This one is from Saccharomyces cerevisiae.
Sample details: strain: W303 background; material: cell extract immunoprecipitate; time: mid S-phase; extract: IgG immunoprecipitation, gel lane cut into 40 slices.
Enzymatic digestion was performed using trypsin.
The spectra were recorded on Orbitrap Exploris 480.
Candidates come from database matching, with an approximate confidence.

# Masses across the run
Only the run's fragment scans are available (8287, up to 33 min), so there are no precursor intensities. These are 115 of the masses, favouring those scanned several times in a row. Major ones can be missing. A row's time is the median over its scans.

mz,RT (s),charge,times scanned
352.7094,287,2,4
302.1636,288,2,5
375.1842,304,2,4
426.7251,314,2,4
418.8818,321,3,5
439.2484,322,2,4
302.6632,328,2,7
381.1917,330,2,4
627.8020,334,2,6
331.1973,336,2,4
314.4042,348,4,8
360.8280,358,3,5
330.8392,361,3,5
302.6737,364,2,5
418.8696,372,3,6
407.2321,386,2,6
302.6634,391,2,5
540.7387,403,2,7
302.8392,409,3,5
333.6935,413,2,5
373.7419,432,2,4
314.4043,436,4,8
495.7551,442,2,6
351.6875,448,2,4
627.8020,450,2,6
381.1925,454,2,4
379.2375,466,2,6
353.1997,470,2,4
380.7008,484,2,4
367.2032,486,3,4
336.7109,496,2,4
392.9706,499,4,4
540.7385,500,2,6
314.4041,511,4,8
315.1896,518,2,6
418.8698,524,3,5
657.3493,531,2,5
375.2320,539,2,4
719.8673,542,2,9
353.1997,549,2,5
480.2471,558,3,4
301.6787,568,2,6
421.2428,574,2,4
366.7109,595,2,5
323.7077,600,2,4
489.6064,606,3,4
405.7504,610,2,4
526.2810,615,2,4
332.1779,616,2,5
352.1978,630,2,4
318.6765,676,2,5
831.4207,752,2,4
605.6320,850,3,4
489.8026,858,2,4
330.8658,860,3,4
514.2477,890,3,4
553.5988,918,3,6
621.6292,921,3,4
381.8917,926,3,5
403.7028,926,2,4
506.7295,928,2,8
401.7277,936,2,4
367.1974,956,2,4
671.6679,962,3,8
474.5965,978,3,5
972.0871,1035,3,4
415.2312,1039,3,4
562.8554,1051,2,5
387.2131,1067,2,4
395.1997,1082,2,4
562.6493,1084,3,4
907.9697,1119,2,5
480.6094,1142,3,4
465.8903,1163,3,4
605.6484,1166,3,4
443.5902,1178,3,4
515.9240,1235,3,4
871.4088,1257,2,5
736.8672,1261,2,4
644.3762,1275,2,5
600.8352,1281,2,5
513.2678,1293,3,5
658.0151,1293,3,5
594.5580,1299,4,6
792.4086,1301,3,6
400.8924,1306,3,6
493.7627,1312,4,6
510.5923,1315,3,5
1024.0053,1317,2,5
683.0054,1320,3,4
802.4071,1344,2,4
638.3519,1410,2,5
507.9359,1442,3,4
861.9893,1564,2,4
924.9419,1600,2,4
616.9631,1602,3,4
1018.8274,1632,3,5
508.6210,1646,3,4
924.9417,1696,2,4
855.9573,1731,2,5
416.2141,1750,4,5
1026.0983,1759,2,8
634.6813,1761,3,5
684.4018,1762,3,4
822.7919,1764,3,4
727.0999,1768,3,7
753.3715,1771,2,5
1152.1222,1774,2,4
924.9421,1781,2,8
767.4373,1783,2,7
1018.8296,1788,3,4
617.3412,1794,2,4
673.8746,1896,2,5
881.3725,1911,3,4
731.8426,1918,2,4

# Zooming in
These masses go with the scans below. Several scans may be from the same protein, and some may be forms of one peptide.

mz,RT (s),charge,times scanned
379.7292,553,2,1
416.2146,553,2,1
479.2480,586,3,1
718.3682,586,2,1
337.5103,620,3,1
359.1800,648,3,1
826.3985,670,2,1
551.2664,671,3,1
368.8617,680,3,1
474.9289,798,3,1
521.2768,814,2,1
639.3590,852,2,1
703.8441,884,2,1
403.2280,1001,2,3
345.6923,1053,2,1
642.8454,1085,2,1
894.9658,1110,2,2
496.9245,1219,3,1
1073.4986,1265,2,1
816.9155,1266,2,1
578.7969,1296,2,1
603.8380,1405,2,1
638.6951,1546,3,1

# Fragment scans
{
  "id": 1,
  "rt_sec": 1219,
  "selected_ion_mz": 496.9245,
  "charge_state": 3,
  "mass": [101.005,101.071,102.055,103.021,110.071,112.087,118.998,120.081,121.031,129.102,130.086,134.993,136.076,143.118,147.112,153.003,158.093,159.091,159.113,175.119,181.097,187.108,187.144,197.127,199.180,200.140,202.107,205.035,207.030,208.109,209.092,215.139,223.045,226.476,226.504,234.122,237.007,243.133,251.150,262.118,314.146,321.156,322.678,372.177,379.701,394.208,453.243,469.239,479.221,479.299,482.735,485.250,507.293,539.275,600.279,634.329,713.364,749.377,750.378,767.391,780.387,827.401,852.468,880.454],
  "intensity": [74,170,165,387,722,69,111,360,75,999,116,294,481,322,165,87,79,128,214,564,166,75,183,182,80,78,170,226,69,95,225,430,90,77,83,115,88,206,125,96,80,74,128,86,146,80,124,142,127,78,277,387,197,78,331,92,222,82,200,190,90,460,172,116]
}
Best candidate: QPSVLHNIDFYR - 0.99
Source protein: DNA repair protein RAD16 (RAD16, P31244)
Matched peaks: y(1) 175.119 | y(3) 485.250 | y(3)^2 243.133 | y(4) 600.279 | y(5) 713.364 | y(6) 827.401 | y(7)^2 482.735 | y(8)^2 539.275 | y(1)-NH3 158.093 | y(2)-NH3 321.156 | b(2)-H2O 208.109 | b(2)-NH3 209.092 | b(4)-H2O 394.208 | b(5)-H2O 507.293 | b(6)-H2O^2 322.678 | b(7)-H2O^2 379.701 | a(1) 101.071 | int SV-CO 159.113 | int SV 187.108 | int LH 251.150 | H immonium 110.071 | R-NH3 immonium 112.087 | F immonium 120.081 | Y immonium 136.076

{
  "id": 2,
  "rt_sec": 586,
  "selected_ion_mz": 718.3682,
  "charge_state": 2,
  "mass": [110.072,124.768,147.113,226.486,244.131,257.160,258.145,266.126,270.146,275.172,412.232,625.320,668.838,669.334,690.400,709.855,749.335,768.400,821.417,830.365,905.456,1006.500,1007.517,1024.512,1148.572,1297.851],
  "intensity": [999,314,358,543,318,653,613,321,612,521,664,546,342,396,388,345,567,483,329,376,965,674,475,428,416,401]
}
Best candidate: VSTAATHENIHQK - 0.99
Source protein: SED5-binding protein 3 (SFB3, P38810)
Matched peaks: y(1) 147.113 | y(2) 275.172 | y(3) 412.232 | y(6) 768.400 | y(7) 905.456 | y(8) 1006.500 | y(10) 1148.572 | y(11)^2 625.320 | y(12)^2 668.838 | b(10) 1024.512 | y(2)-H2O 257.160 | y(2)-NH3 258.145 | b(3)-H2O 270.146 | precursor-NH3^2 709.855 | int TAA 244.131 | int HQ 266.126 | H immonium 110.072 | y(12)^2+i 669.334

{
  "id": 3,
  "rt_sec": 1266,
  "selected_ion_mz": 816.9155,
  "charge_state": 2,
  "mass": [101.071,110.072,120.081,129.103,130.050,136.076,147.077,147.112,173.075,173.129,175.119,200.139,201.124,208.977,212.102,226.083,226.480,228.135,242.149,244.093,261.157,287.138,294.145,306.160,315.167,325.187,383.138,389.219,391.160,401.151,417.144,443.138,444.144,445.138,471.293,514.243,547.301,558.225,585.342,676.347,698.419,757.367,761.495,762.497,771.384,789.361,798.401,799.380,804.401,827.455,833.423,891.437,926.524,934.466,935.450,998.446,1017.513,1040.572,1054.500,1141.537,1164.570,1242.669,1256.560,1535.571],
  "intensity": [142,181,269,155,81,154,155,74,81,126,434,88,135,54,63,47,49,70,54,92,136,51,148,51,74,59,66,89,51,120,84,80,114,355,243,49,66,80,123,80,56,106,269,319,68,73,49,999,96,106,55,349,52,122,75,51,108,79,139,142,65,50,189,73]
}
Best candidate: QDFTTNVEINPINK - 0.99
Source protein: NET1-associated nuclear protein 1 (NAN1, Q02931)
Matched peaks: y(1) 147.112 | y(2) 261.157 | y(4) 471.293 | y(5) 585.342 | y(6) 698.419 | y(7) 827.455 | y(8) 926.524 | y(9) 1040.572 | y(11) 1242.669 | b(2) 244.093 | b(3) 391.160 | y(1)-H2O 129.103 | b(2)-H2O 226.083 | a(1) 101.071 | F immonium 120.081

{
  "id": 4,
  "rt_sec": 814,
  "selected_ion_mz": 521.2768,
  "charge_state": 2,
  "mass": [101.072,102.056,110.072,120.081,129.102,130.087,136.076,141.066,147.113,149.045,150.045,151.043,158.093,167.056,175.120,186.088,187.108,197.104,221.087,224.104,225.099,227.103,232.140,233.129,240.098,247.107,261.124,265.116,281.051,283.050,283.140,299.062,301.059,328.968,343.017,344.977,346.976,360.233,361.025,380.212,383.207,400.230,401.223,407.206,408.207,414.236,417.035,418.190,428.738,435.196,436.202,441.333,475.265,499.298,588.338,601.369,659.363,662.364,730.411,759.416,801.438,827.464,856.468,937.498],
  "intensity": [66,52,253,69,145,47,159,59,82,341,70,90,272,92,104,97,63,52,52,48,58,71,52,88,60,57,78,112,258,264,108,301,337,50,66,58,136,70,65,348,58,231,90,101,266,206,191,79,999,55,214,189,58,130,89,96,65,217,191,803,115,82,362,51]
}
Best candidate: NAPPYVPQR - 0.99
Source protein: DNA repair protein RAD16 (RAD16, P31244)
Matched peaks: y(1) 175.120 | y(3) 400.230 | y(4) 499.298 | y(5) 662.364 | y(6) 759.416 | y(6)^2 380.212 | y(7) 856.468 | y(7)^2 428.738 | b(2) 186.088 | b(3) 283.140 | y(3)-NH3 383.207 | a(2) 158.093 | Q immonium 101.072 | Y immonium 136.076

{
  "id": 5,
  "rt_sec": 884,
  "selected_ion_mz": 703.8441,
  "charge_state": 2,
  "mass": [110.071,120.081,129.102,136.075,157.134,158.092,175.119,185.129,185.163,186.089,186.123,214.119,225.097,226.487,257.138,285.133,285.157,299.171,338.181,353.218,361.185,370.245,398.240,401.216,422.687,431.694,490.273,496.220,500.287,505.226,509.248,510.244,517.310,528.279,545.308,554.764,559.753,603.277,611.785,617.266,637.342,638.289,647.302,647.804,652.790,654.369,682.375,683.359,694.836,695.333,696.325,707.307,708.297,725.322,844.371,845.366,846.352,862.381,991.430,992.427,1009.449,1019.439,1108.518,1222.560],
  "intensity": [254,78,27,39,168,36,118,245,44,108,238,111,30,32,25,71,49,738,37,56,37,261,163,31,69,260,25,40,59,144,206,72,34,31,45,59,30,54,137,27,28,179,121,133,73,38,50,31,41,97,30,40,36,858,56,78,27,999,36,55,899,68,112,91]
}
Best candidate: LANVFHSEGNYR - 0.99
Source protein: NET1-associated nuclear protein 1 (NAN1, Q02931)
Matched peaks: y(1) 175.119 | y(2) 338.181 | y(4) 509.248 | y(5) 638.289 | y(6) 725.322 | y(7) 862.381 | y(7)^2 431.694 | y(8) 1009.449 | y(8)^2 505.226 | y(9) 1108.518 | y(9)^2 554.764 | y(10) 1222.560 | y(10)^2 611.785 | y(11)^2 647.302 | b(2) 185.129 | b(3) 299.171 | b(4) 398.240 | b(5) 545.308 | y(1)-NH3 158.092 | y(6)-H2O 707.307 | y(6)-NH3 708.297 | y(7)-H2O 844.371 | y(7)-H2O^2 422.687 | y(8)-H2O 991.430 | y(8)-NH3 992.427 | y(8)-H2O^2 496.220 | b(5)-NH3 528.279 | a(2) 157.134 | a(4) 370.245 | a(5) 517.310 | precursor-H2O^2 694.836 | precursor-NH3^2 695.333 | int AN 186.089 | int NV-CO 186.123 | int NV 214.119 | int HS 225.097 | int FH-CO 257.138 | int FH 285.133 | int ANV 285.157 | int NVF 361.185 | H immonium 110.071 | F immonium 120.081 | Y immonium 136.075 | y(11)^2+i 647.804

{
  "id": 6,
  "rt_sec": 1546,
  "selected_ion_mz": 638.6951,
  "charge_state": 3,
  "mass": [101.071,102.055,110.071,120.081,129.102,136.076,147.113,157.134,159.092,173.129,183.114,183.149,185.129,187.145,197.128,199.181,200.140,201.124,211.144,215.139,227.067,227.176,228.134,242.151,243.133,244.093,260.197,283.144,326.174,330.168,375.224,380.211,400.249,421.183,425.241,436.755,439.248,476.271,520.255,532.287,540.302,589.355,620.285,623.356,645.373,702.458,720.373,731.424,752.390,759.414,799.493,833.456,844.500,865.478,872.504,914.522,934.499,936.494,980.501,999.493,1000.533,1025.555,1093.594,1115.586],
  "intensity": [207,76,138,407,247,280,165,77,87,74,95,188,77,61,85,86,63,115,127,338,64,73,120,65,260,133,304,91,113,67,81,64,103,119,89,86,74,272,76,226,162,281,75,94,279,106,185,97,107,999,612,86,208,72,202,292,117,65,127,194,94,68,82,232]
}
Best candidate: VRFELNLQDPIITDLK - 0.99
Source protein: NET1-associated nuclear protein 1 (NAN1, Q02931)
Matched peaks: y(1) 147.113 | y(2) 260.197 | y(3) 375.224 | y(4) 476.271 | y(5) 589.355 | y(7) 799.493 | y(7)^2 400.249 | y(8) 914.522 | b(4) 532.287 | b(5) 645.373 | b(6) 759.414 | b(6)^2 380.211 | b(7) 872.504 | b(7)^2 436.755 | b(9) 1115.586 | y(1)-H2O 129.102 | y(9)-NH3 1025.555 | b(2)-NH3^2 120.081 | a(6) 731.424 | a(7) 844.500 | int PI-CO 183.149 | int IT-CO 187.145 | int IT-H2O 197.128 | int II-CO 199.181 | int LN-CO 200.140 | int PI 211.144 | int IT 215.139 | int II 227.176 | int LN 228.134 | int LQ 242.151 | int QD 244.093 | int DPI 326.174 | int ITD 330.168 | int PIITD 540.302 | Q immonium 101.071 | E immonium 102.055
Probably co-isolated: ELVTLSLVC(cam)NK, 2+, precursor 638.35. Ions: b(2) 243.133 | y(4) 520.255 | y(6) 720.373 | y(7) 833.456 | y(8) 934.499

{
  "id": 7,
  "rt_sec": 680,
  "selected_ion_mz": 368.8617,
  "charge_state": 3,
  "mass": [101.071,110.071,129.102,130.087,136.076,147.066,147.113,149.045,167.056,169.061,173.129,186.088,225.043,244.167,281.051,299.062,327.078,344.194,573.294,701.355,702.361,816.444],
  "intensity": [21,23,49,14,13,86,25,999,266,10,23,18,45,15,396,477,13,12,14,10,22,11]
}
Best candidate: SKQPDGMTIK - 0.60
Source protein: DNA repair protein RAD16 (RAD16, P31244), if the peptide is right
Matched peaks: y(1) 147.113 | b(3) 344.194 | y(1)-H2O 129.102 | y(1)-NH3 130.087 | Q immonium 101.071

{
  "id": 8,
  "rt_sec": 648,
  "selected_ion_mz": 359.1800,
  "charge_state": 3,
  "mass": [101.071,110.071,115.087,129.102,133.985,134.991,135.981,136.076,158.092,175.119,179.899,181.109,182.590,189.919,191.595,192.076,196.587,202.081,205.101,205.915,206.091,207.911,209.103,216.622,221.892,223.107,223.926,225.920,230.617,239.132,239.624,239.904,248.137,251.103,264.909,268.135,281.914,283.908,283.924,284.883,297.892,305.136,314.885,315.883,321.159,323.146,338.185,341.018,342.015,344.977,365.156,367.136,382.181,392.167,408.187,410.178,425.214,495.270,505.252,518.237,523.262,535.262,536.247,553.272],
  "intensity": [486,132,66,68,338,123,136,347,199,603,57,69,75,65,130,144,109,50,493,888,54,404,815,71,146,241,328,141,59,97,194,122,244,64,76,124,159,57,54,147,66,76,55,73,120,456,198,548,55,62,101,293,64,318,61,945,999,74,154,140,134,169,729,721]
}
Best candidate: AHNSLQSYR - 0.99
Source protein: NET1-associated nuclear protein 1 (NAN1, Q02931)
Matched peaks: y(1) 175.119 | y(2) 338.185 | y(3) 425.214 | y(4) 553.272 | b(2) 209.103 | b(3) 323.146 | b(4) 410.178 | b(5) 523.262 | y(1)-NH3 158.092 | y(2)-NH3 321.159 | y(3)-NH3 408.187 | y(4)-H2O 535.262 | y(4)-NH3 536.247 | y(4)-H2O^2 268.135 | b(3)-H2O 305.136 | b(4)-H2O 392.167 | b(4)-H2O^2 196.587 | b(5)-H2O 505.252 | a(2) 181.109 | a(4) 382.181 | a(5) 495.270 | int NS 202.081 | int SY-CO 223.107 | int SY 251.103 | Q immonium 101.071 | H immonium 110.071 | Y immonium 136.076

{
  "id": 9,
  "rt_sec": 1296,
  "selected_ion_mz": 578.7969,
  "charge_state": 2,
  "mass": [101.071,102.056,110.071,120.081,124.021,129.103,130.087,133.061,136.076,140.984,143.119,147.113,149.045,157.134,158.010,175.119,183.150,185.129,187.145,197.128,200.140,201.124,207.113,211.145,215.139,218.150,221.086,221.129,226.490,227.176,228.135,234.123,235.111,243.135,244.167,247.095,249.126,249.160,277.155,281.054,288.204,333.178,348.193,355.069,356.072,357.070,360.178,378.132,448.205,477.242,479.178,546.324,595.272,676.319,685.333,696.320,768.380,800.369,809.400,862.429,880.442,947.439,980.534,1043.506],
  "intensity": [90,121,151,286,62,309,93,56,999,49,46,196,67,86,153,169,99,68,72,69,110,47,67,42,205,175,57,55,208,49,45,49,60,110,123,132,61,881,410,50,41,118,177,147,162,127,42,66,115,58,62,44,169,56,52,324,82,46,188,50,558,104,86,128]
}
Best candidate: LYALTFDDAK - 0.99
Source protein: NET1-associated nuclear protein 1 (NAN1, Q02931)
Matched peaks: y(1) 147.113 | y(2) 218.150 | y(3) 333.178 | y(4) 448.205 | y(5) 595.272 | y(6) 696.320 | y(7) 809.400 | y(8) 880.442 | y(9) 1043.506 | b(2) 277.155 | b(3) 348.193 | y(1)-H2O 129.103 | y(1)-NH3 130.087 | y(2)-H2O 200.140 | y(2)-NH3 201.124 | y(8)-H2O 862.429 | a(2) 249.160 | int AL-CO 157.134 | int AL 185.129 | int LT-CO 187.145 | int LT-H2O 197.128 | int LT 215.139 | int FDD 378.132 | int TFDD 479.178 | F immonium 120.081 | Y immonium 136.076

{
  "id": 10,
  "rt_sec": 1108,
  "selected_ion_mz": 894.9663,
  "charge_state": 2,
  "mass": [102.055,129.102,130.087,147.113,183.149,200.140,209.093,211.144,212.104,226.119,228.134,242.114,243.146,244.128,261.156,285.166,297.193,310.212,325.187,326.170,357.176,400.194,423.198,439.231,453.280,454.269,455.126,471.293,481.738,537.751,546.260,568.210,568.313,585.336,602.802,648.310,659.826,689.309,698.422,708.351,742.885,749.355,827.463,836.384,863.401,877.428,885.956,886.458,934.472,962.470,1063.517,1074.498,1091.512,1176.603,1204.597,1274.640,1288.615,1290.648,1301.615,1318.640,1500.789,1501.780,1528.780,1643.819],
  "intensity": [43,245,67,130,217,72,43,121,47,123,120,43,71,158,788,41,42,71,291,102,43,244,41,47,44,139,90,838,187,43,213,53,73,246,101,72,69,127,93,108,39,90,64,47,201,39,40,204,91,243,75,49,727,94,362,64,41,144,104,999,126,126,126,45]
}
Compared with scan 3, the neutral mass is about 156.10 Da heavier. The peaks in common include that scan's y(1), y(2), y(4), y(5), y(6) and y(7). Shifted by that mass: scan 3's b(2) to 400.194 (b(3) here).
Best candidate: RQDFTTNVEINPINK - 0.99
Source protein: NET1-associated nuclear protein 1 (NAN1, Q02931)
Matched peaks: y(1) 147.113 | y(2) 261.156 | y(4) 471.293 | y(5) 585.336 | y(6) 698.422 | y(7) 827.463 | b(2) 285.166 | b(3) 400.194 | b(5) 648.310 | b(6) 749.355 | b(7) 863.401 | b(8) 962.470 | b(8)^2 481.738 | b(9) 1091.512 | b(9)^2 546.260 | b(10) 1204.597 | b(10)^2 602.802 | b(11) 1318.640 | b(11)^2 659.826 | b(12)^2 708.351 | b(13) 1528.780 | y(1)-H2O 129.102 | y(1)-NH3 130.087 | y(2)-H2O 243.146 | y(2)-NH3 244.128 | y(4)-H2O 453.280 | y(4)-NH3 454.269 | y(5)-NH3 568.313 | b(7)-H2O^2 423.198 | b(9)-NH3^2 537.751 | b(11)-NH3 1301.615 | a(8) 934.472 | a(9) 1063.517 | a(10) 1176.603 | a(11) 1290.648 | a(13) 1500.789 | precursor-H2O^2 885.956 | precursor-NH3^2 886.458 | int PI-CO 183.149 | int IN-CO 200.140 | int PI 211.144 | int NP 212.104 | int IN 228.134 | int INP 325.187 | int EIN 357.176 | int NPIN 439.231 | E immonium 102.055

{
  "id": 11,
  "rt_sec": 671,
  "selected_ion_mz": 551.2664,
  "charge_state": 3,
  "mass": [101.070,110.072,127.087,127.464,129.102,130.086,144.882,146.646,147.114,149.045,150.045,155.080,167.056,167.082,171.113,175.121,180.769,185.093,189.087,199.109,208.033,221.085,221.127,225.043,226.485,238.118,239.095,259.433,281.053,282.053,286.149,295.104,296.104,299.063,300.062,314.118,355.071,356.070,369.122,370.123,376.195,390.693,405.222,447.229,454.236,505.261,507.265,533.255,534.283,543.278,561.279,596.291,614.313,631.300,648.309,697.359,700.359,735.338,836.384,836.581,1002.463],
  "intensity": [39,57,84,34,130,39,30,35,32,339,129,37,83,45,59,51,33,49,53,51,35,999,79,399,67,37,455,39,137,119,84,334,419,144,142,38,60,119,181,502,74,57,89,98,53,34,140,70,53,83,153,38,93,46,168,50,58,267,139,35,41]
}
Best candidate: TPTTAAATTTSSNANSR - 0.99
Source protein: General negative regulator of transcription subunit 3 (NOT3, P06102)
Matched peaks: y(1) 175.121 | y(3) 376.195 | y(4) 447.229 | y(5) 561.279 | y(6) 648.309 | y(7) 735.338 | y(8) 836.384 | b(2) 199.109 | b(6) 543.278 | b(7) 614.313 | b(5)-H2O 454.236 | b(8)-H2O 697.359 | a(2) 171.113

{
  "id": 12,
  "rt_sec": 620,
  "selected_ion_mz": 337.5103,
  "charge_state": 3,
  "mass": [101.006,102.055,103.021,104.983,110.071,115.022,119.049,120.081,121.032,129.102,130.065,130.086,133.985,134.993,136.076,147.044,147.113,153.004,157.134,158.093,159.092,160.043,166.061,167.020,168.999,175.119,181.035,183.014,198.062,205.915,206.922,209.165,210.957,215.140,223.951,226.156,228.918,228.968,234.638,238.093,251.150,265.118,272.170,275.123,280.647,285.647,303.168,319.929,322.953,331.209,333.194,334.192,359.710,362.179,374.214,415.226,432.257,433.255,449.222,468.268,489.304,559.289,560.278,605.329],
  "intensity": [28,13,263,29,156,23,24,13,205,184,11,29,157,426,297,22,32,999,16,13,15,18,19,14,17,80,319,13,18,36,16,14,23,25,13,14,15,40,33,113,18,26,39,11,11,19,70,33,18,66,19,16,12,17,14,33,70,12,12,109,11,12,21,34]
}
Best candidate: YEIHHGVR - 0.99
Source protein: Heat shock protein 104 (HSP104, P31539)
Matched peaks: y(1) 175.119 | y(3) 331.209 | y(4) 468.268 | y(4)^2 234.638 | y(5) 605.329 | y(5)^2 303.168 | y(6)^2 359.710 | y(1)-NH3 158.093 | y(7)-H2O^2 415.226 | a(2) 265.118 | E immonium 102.055 | H immonium 110.071 | Y immonium 136.076

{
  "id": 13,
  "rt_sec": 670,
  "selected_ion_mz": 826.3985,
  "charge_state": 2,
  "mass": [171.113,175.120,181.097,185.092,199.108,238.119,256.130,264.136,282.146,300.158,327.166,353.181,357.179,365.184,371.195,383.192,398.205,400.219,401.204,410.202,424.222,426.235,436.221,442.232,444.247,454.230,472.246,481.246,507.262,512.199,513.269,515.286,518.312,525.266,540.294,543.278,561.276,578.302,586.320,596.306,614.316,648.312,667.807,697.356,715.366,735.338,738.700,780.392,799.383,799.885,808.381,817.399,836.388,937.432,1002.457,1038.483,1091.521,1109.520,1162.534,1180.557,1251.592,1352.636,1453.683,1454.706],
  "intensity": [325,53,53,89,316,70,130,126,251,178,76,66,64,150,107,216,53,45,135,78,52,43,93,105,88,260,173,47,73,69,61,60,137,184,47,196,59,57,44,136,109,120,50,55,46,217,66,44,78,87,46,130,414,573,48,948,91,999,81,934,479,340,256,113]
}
Same neutral mass as scan 11, in a different charge state and at about the same time. Recurring here: that scan's b(2), b(6), b(7), y(1), y(5), y(6), y(7) and y(8).
Best candidate: TPTTAAATTTSSNANSR - 0.99
Source protein: General negative regulator of transcription subunit 3 (NOT3, P06102)
Matched peaks: y(1) 175.120 | y(5) 561.276 | y(6) 648.312 | y(7) 735.338 | y(8) 836.388 | y(9) 937.432 | y(10) 1038.483 | y(11) 1109.520 | y(12) 1180.557 | y(13) 1251.592 | y(14) 1352.636 | y(15) 1453.683 | b(2) 199.108 | b(3) 300.158 | b(4) 401.204 | b(5) 472.246 | b(6) 543.278 | b(7) 614.316 | b(8) 715.366 | b(12) 1091.521 | y(12)-H2O 1162.534 | b(2)-H2O 181.097 | b(3)-H2O 282.146 | b(4)-H2O 383.192 | b(5)-H2O 454.230 | b(6)-H2O 525.266 | b(7)-H2O 596.306 | b(8)-H2O 697.356 | a(2) 171.113 | a(5) 444.247 | a(6) 515.286 | a(7) 586.320 | precursor-H2O^2 817.399 | int PTTA 371.195 | int PTTAA 442.232 | int PTTAAA 513.269

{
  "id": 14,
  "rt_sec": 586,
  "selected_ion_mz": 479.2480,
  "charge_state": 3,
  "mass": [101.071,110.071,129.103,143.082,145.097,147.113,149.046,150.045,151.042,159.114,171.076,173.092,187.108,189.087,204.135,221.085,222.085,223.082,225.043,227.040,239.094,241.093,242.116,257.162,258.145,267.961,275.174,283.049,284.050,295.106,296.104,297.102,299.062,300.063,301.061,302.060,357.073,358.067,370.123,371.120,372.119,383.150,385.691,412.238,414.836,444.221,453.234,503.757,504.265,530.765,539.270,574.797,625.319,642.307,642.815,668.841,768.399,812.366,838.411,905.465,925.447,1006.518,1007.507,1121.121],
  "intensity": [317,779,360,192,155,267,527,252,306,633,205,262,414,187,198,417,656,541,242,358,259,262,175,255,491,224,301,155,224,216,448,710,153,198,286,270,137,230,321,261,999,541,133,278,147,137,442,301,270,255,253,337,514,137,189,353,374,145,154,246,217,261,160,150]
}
Same neutral mass as scan 2, in a different charge state and at about the same time. Recurring here: scan 2's y(1), y(2), y(3), y(6), y(7), y(8), y(11)^2 and y(12)^2.
Best candidate: VSTAATHENIHQK - 0.99
Source protein: SED5-binding protein 3 (SFB3, P38810)
Matched peaks: y(1) 147.113 | y(2) 275.174 | y(3) 412.238 | y(6) 768.399 | y(7) 905.465 | y(7)^2 453.234 | y(8) 1006.518 | y(8)^2 503.757 | y(9)^2 539.270 | y(10)^2 574.797 | y(11)^2 625.319 | y(12)^2 668.841 | b(2) 187.108 | y(1)-H2O 129.103 | y(2)-H2O 257.162 | y(2)-NH3 258.145 | y(7)-H2O^2 444.221 | y(9)-NH3^2 530.765 | a(2) 159.114 | Q immonium 101.071 | H immonium 110.071

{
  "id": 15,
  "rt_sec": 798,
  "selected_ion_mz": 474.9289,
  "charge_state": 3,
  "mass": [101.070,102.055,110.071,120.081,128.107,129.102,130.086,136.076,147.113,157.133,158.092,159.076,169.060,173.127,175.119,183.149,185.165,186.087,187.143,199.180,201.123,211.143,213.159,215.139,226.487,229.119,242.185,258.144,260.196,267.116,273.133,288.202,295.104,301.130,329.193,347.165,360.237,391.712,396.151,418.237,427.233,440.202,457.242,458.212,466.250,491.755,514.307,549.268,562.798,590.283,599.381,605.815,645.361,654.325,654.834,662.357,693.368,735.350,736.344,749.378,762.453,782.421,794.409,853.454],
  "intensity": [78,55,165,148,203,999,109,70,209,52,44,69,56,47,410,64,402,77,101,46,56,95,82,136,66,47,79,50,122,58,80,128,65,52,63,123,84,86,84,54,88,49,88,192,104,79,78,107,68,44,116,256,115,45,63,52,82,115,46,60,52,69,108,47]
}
Best candidate: VILDEAHNIKDR - 0.99
Source protein: DNA repair protein RAD16 (RAD16, P31244)
Matched peaks: y(1) 175.119 | y(3) 418.237 | y(5) 645.361 | y(6) 782.421 | y(6)^2 391.712 | y(7) 853.454 | y(7)^2 427.233 | y(8)^2 491.755 | y(9)^2 549.268 | y(10)^2 605.815 | y(11)^2 662.357 | b(2) 213.159 | y(1)-NH3 158.092 | y(4)-NH3 514.307 | a(2) 185.165 | E immonium 102.055 | H immonium 110.071

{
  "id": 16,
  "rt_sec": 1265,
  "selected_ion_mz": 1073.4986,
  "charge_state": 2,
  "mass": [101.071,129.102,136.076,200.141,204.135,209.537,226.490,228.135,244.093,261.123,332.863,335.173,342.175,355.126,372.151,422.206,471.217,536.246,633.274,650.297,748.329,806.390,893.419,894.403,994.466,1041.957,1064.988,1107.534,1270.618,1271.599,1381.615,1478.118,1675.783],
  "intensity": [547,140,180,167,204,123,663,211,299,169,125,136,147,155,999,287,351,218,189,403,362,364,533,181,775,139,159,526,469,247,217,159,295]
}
Best candidate: NEQVNYQYLTSGVNNSMGK - 0.99
Source protein: NET1-associated nuclear protein 1 (NAN1, Q02931)
Matched peaks: y(2) 204.135 | y(3) 335.173 | y(4) 422.206 | y(5) 536.246 | y(6) 650.297 | y(8) 806.390 | y(9) 893.419 | y(10) 994.466 | y(11) 1107.534 | y(12) 1270.618 | y(15) 1675.783 | b(2) 244.093 | b(3) 372.151 | b(4) 471.217 | b(6) 748.329 | y(1)-H2O 129.102 | y(6)-NH3 633.274 | y(13)-NH3 1381.615 | b(3)-NH3 355.126 | precursor-NH3^2 1064.988 | int QV-CO 200.141 | int QV 228.135 | int QVN 342.175 | Q immonium 101.071 | Y immonium 136.076

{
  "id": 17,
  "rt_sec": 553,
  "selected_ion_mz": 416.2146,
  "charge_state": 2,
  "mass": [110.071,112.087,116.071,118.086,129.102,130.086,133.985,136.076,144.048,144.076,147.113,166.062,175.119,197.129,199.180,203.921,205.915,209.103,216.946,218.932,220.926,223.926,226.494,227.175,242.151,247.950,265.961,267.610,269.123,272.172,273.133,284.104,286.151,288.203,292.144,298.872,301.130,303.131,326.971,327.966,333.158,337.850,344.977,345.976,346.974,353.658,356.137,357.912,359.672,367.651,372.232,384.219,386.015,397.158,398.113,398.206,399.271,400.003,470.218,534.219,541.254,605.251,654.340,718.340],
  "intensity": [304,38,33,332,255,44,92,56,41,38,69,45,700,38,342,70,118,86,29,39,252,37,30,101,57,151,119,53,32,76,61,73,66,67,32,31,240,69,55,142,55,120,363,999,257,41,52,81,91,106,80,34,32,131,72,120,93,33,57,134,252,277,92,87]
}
Best candidate: LLAHM(ox)CK - 0.99
Source protein: NET1-associated nuclear protein 1 (NAN1, Q02931)
Matched peaks: y(1) 147.113 | y(3) 397.158 | y(4) 534.219 | y(4)^2 267.610 | y(5) 605.251 | y(5)^2 303.131 | y(6) 718.340 | y(6)^2 359.672 | b(2) 227.175 | y(1)-H2O 129.102 | y(1)-NH3 130.086 | y(3)-CH4SO 333.158 | y(4)-CH4SO 470.218 | y(5)-CH4SO 541.254 | y(6)-CH4SO 654.340 | a(2) 199.180 | precursor-CH4SO^2 384.219 | int AHM(ox) 356.137 | H immonium 110.071

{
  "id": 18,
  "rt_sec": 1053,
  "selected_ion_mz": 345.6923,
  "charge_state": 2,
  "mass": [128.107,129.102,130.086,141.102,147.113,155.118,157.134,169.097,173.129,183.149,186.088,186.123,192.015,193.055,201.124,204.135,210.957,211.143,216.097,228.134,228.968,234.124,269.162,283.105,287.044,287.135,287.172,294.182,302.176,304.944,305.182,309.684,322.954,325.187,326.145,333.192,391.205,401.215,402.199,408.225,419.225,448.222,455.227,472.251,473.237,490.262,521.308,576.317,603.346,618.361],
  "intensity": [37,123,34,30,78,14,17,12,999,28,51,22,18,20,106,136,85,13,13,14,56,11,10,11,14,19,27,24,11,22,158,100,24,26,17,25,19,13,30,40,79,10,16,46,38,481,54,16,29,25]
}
Best candidate: unassigned

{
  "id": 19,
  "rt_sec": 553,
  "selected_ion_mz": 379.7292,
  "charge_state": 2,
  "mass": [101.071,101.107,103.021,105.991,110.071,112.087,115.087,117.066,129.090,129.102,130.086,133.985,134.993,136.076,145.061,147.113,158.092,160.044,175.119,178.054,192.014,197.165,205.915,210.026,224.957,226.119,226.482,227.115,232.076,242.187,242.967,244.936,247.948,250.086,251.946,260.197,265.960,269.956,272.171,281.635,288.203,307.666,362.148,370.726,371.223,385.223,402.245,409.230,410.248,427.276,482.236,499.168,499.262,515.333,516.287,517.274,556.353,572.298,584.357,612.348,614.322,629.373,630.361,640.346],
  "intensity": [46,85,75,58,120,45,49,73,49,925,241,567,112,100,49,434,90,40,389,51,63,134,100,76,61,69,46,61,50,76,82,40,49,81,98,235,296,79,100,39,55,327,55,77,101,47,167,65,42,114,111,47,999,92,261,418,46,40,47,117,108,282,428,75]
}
Best candidate: KLDIGGR - 0.70
Source protein: Actin-like protein ARP6 (ARP6, Q12509), if the peptide is right
Matched peaks: y(1) 175.119 | y(4) 402.245 | y(5) 517.274 | y(6) 630.361 | b(2) 242.187 | y(1)-NH3 158.092 | y(4)-NH3 385.223 | y(5)-H2O 499.262 | y(6)-H2O 612.348 | a(1) 101.107 | precursor-H2O^2 370.726 | R-NH3 immonium 112.087

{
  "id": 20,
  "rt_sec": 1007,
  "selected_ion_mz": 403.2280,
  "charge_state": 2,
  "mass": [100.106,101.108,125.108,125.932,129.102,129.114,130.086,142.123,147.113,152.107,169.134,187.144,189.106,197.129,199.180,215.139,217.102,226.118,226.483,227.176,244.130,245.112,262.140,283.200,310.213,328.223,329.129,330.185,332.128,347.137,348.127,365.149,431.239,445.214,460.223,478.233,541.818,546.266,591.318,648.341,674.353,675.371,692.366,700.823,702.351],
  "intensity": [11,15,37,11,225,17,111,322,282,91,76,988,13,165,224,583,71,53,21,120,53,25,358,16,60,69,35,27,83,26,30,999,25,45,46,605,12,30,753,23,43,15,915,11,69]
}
Best candidate: none found

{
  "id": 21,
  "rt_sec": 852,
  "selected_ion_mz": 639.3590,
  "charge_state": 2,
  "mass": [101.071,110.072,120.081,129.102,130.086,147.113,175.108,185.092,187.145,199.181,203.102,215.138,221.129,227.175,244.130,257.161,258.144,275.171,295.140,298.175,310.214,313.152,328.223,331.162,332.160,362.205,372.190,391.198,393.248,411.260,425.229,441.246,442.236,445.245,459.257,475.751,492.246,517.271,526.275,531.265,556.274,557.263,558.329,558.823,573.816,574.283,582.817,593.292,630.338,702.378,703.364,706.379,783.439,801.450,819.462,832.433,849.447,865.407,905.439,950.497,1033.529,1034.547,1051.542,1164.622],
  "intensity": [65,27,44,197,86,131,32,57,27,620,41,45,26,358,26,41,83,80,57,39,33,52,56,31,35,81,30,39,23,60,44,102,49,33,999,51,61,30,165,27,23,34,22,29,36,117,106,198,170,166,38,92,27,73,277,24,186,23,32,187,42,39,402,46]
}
Best candidate: ILTTFKDPSQK - 0.99
Source protein: NET1-associated nuclear protein 1 (NAN1, Q02931)
Matched peaks: y(1) 147.113 | y(2) 275.171 | y(3) 362.205 | y(4) 459.257 | y(5) 574.283 | y(6) 702.378 | y(7) 849.447 | y(7)^2 425.229 | y(8) 950.497 | y(8)^2 475.751 | y(9) 1051.542 | y(9)^2 526.275 | y(10) 1164.622 | y(10)^2 582.817 | b(2) 227.175 | b(3) 328.223 | b(7) 819.462 | y(1)-H2O 129.102 | y(1)-NH3 130.086 | y(2)-H2O 257.161 | y(2)-NH3 258.144 | y(4)-H2O 441.246 | y(5)-H2O 556.274 | y(5)-NH3 557.263 | y(9)-H2O 1033.529 | y(9)-H2O^2 517.271 | y(10)-H2O^2 573.816 | b(3)-H2O 310.214 | b(4)-H2O 411.260 | b(5)-H2O 558.329 | b(7)-H2O 801.450 | a(2) 199.181 | int TT-CO 175.108 | int PS 185.092 | int LT-CO 187.145 | int TT 203.102 | int LT 215.138 | int KD 244.130 | int PSQ-H2O 295.140 | int PSQ 313.152 | int FKD 391.198 | int TFKD 492.246 | Q immonium 101.071 | F immonium 120.081

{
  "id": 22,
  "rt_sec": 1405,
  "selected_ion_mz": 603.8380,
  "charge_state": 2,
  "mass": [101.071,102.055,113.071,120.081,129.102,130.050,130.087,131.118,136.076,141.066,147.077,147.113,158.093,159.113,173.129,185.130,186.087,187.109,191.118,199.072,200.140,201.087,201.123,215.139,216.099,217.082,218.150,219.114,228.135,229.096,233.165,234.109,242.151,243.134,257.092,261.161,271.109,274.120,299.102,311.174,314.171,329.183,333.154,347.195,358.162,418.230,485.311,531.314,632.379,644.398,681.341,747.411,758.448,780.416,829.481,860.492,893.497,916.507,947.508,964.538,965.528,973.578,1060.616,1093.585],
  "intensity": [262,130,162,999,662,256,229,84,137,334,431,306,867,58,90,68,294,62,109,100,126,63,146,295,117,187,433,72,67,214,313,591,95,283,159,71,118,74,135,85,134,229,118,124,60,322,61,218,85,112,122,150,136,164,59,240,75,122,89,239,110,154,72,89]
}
Best candidate: IEALVEELYK - 0.90
Source protein: DNA repair protein RAD16 (RAD16, P31244)
Matched peaks: y(1) 147.113 | y(5) 681.341 | y(6) 780.416 | y(7) 893.497 | y(8) 964.538 | y(9) 1093.585 | b(2) 243.134 | b(3) 314.171 | y(1)-H2O 129.102 | y(1)-NH3 130.087 | y(8)-NH3 947.508 | a(2) 215.139 | E immonium 102.055 | Y immonium 136.076

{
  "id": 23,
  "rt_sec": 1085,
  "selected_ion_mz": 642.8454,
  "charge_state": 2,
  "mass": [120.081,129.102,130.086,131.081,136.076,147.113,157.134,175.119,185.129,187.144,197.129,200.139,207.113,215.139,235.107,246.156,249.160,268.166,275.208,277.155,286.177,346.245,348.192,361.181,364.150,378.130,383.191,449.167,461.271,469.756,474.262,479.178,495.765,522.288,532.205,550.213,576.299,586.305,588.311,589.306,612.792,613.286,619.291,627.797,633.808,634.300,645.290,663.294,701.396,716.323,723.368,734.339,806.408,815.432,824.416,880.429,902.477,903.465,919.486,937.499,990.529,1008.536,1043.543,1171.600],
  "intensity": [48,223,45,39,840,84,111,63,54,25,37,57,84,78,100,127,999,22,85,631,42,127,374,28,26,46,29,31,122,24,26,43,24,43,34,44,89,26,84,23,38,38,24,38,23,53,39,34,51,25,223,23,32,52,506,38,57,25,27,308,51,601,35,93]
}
Relative to scan 9, this peptide measures about 128.10 Da heavier. Recurring here: scan 9's b(2), b(3) and y(1). Moved by the same mass: that scan's y(2) to 346.245 (y(3) here), y(4) to 576.299 (y(5) here), y(5) to 723.368 (y(6) here), y(7) to 937.499 (y(8) here), y(8) to 1008.536 (y(9) here).
Best candidate: LYALTFDDAKK - 0.99
Source protein: NET1-associated nuclear protein 1 (NAN1, Q02931)
Matched peaks: y(1) 147.113 | y(2) 275.208 | y(3) 346.245 | y(5) 576.299 | y(6) 723.368 | y(8) 937.499 | y(9) 1008.536 | y(10) 1171.600 | y(10)^2 586.305 | b(2) 277.155 | b(3) 348.192 | b(4) 461.271 | b(7) 824.416 | y(1)-H2O 129.102 | y(1)-NH3 130.086 | y(8)-H2O 919.486 | y(9)-H2O 990.529 | y(9)-H2O^2 495.765 | b(7)-H2O 806.408 | a(2) 249.160 | int AL-CO 157.134 | int AL 185.129 | int LT-CO 187.144 | int LT-H2O 197.129 | int AK 200.139 | int YA-CO 207.113 | int LT 215.139 | int YA 235.107 | int ALT-H2O 268.166 | int ALT 286.177 | int TFD 364.150 | int FDD 378.130 | int FDDA 449.167 | int TFDD 479.178 | F immonium 120.081 | Y immonium 136.076

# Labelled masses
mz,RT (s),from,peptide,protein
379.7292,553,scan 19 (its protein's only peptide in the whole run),KLDIGGR (uncertain),"ARP6, if the peptide is right (rests on one peptide)"
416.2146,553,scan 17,LLAHM(ox)CK,NAN1
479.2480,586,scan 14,VSTAATHENIHQK,SFB3
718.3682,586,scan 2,VSTAATHENIHQK,SFB3
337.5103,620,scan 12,YEIHHGVR,HSP104
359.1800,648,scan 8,AHNSLQSYR,NAN1
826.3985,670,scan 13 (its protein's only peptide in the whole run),TPTTAAATTTSSNANSR,NOT3 (rests on one peptide)
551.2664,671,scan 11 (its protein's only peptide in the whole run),TPTTAAATTTSSNANSR,NOT3 (rests on one peptide)
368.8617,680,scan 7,SKQPDGMTIK (uncertain),"RAD16, if the peptide is right"
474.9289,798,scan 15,VILDEAHNIKDR,RAD16
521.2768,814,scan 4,NAPPYVPQR,RAD16
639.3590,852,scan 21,ILTTFKDPSQK,NAN1
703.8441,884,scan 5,LANVFHSEGNYR,NAN1
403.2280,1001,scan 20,unknown,-
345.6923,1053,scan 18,unknown,-
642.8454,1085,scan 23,LYALTFDDAKK,NAN1
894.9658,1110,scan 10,RQDFTTNVEINPINK,NAN1
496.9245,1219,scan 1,QPSVLHNIDFYR,RAD16
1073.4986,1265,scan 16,NEQVNYQYLTSGVNNSMGK,NAN1
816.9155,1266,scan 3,QDFTTNVEINPINK,NAN1
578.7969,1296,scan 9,LYALTFDDAK,NAN1
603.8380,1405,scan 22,IEALVEELYK,RAD16
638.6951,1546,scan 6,VRFELNLQDPIITDLK,NAN1

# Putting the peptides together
- Scans 1, 4, 15 and 22: 4 peptides of DNA repair protein RAD16 (RAD16, P31244). These scans cover residues 165-173, 307-330 and 621-630 of its 790 residues. Scan 7 may belong here too.
- Scans 3, 5, 6, 8, 9, 10, 16, 17, 21 and 23: 10 peptides of NET1-associated nuclear protein 1 (NAN1, Q02931). These scans cover residues 141-183, 207-213, 433-447 and 465-499 of its 896 residues.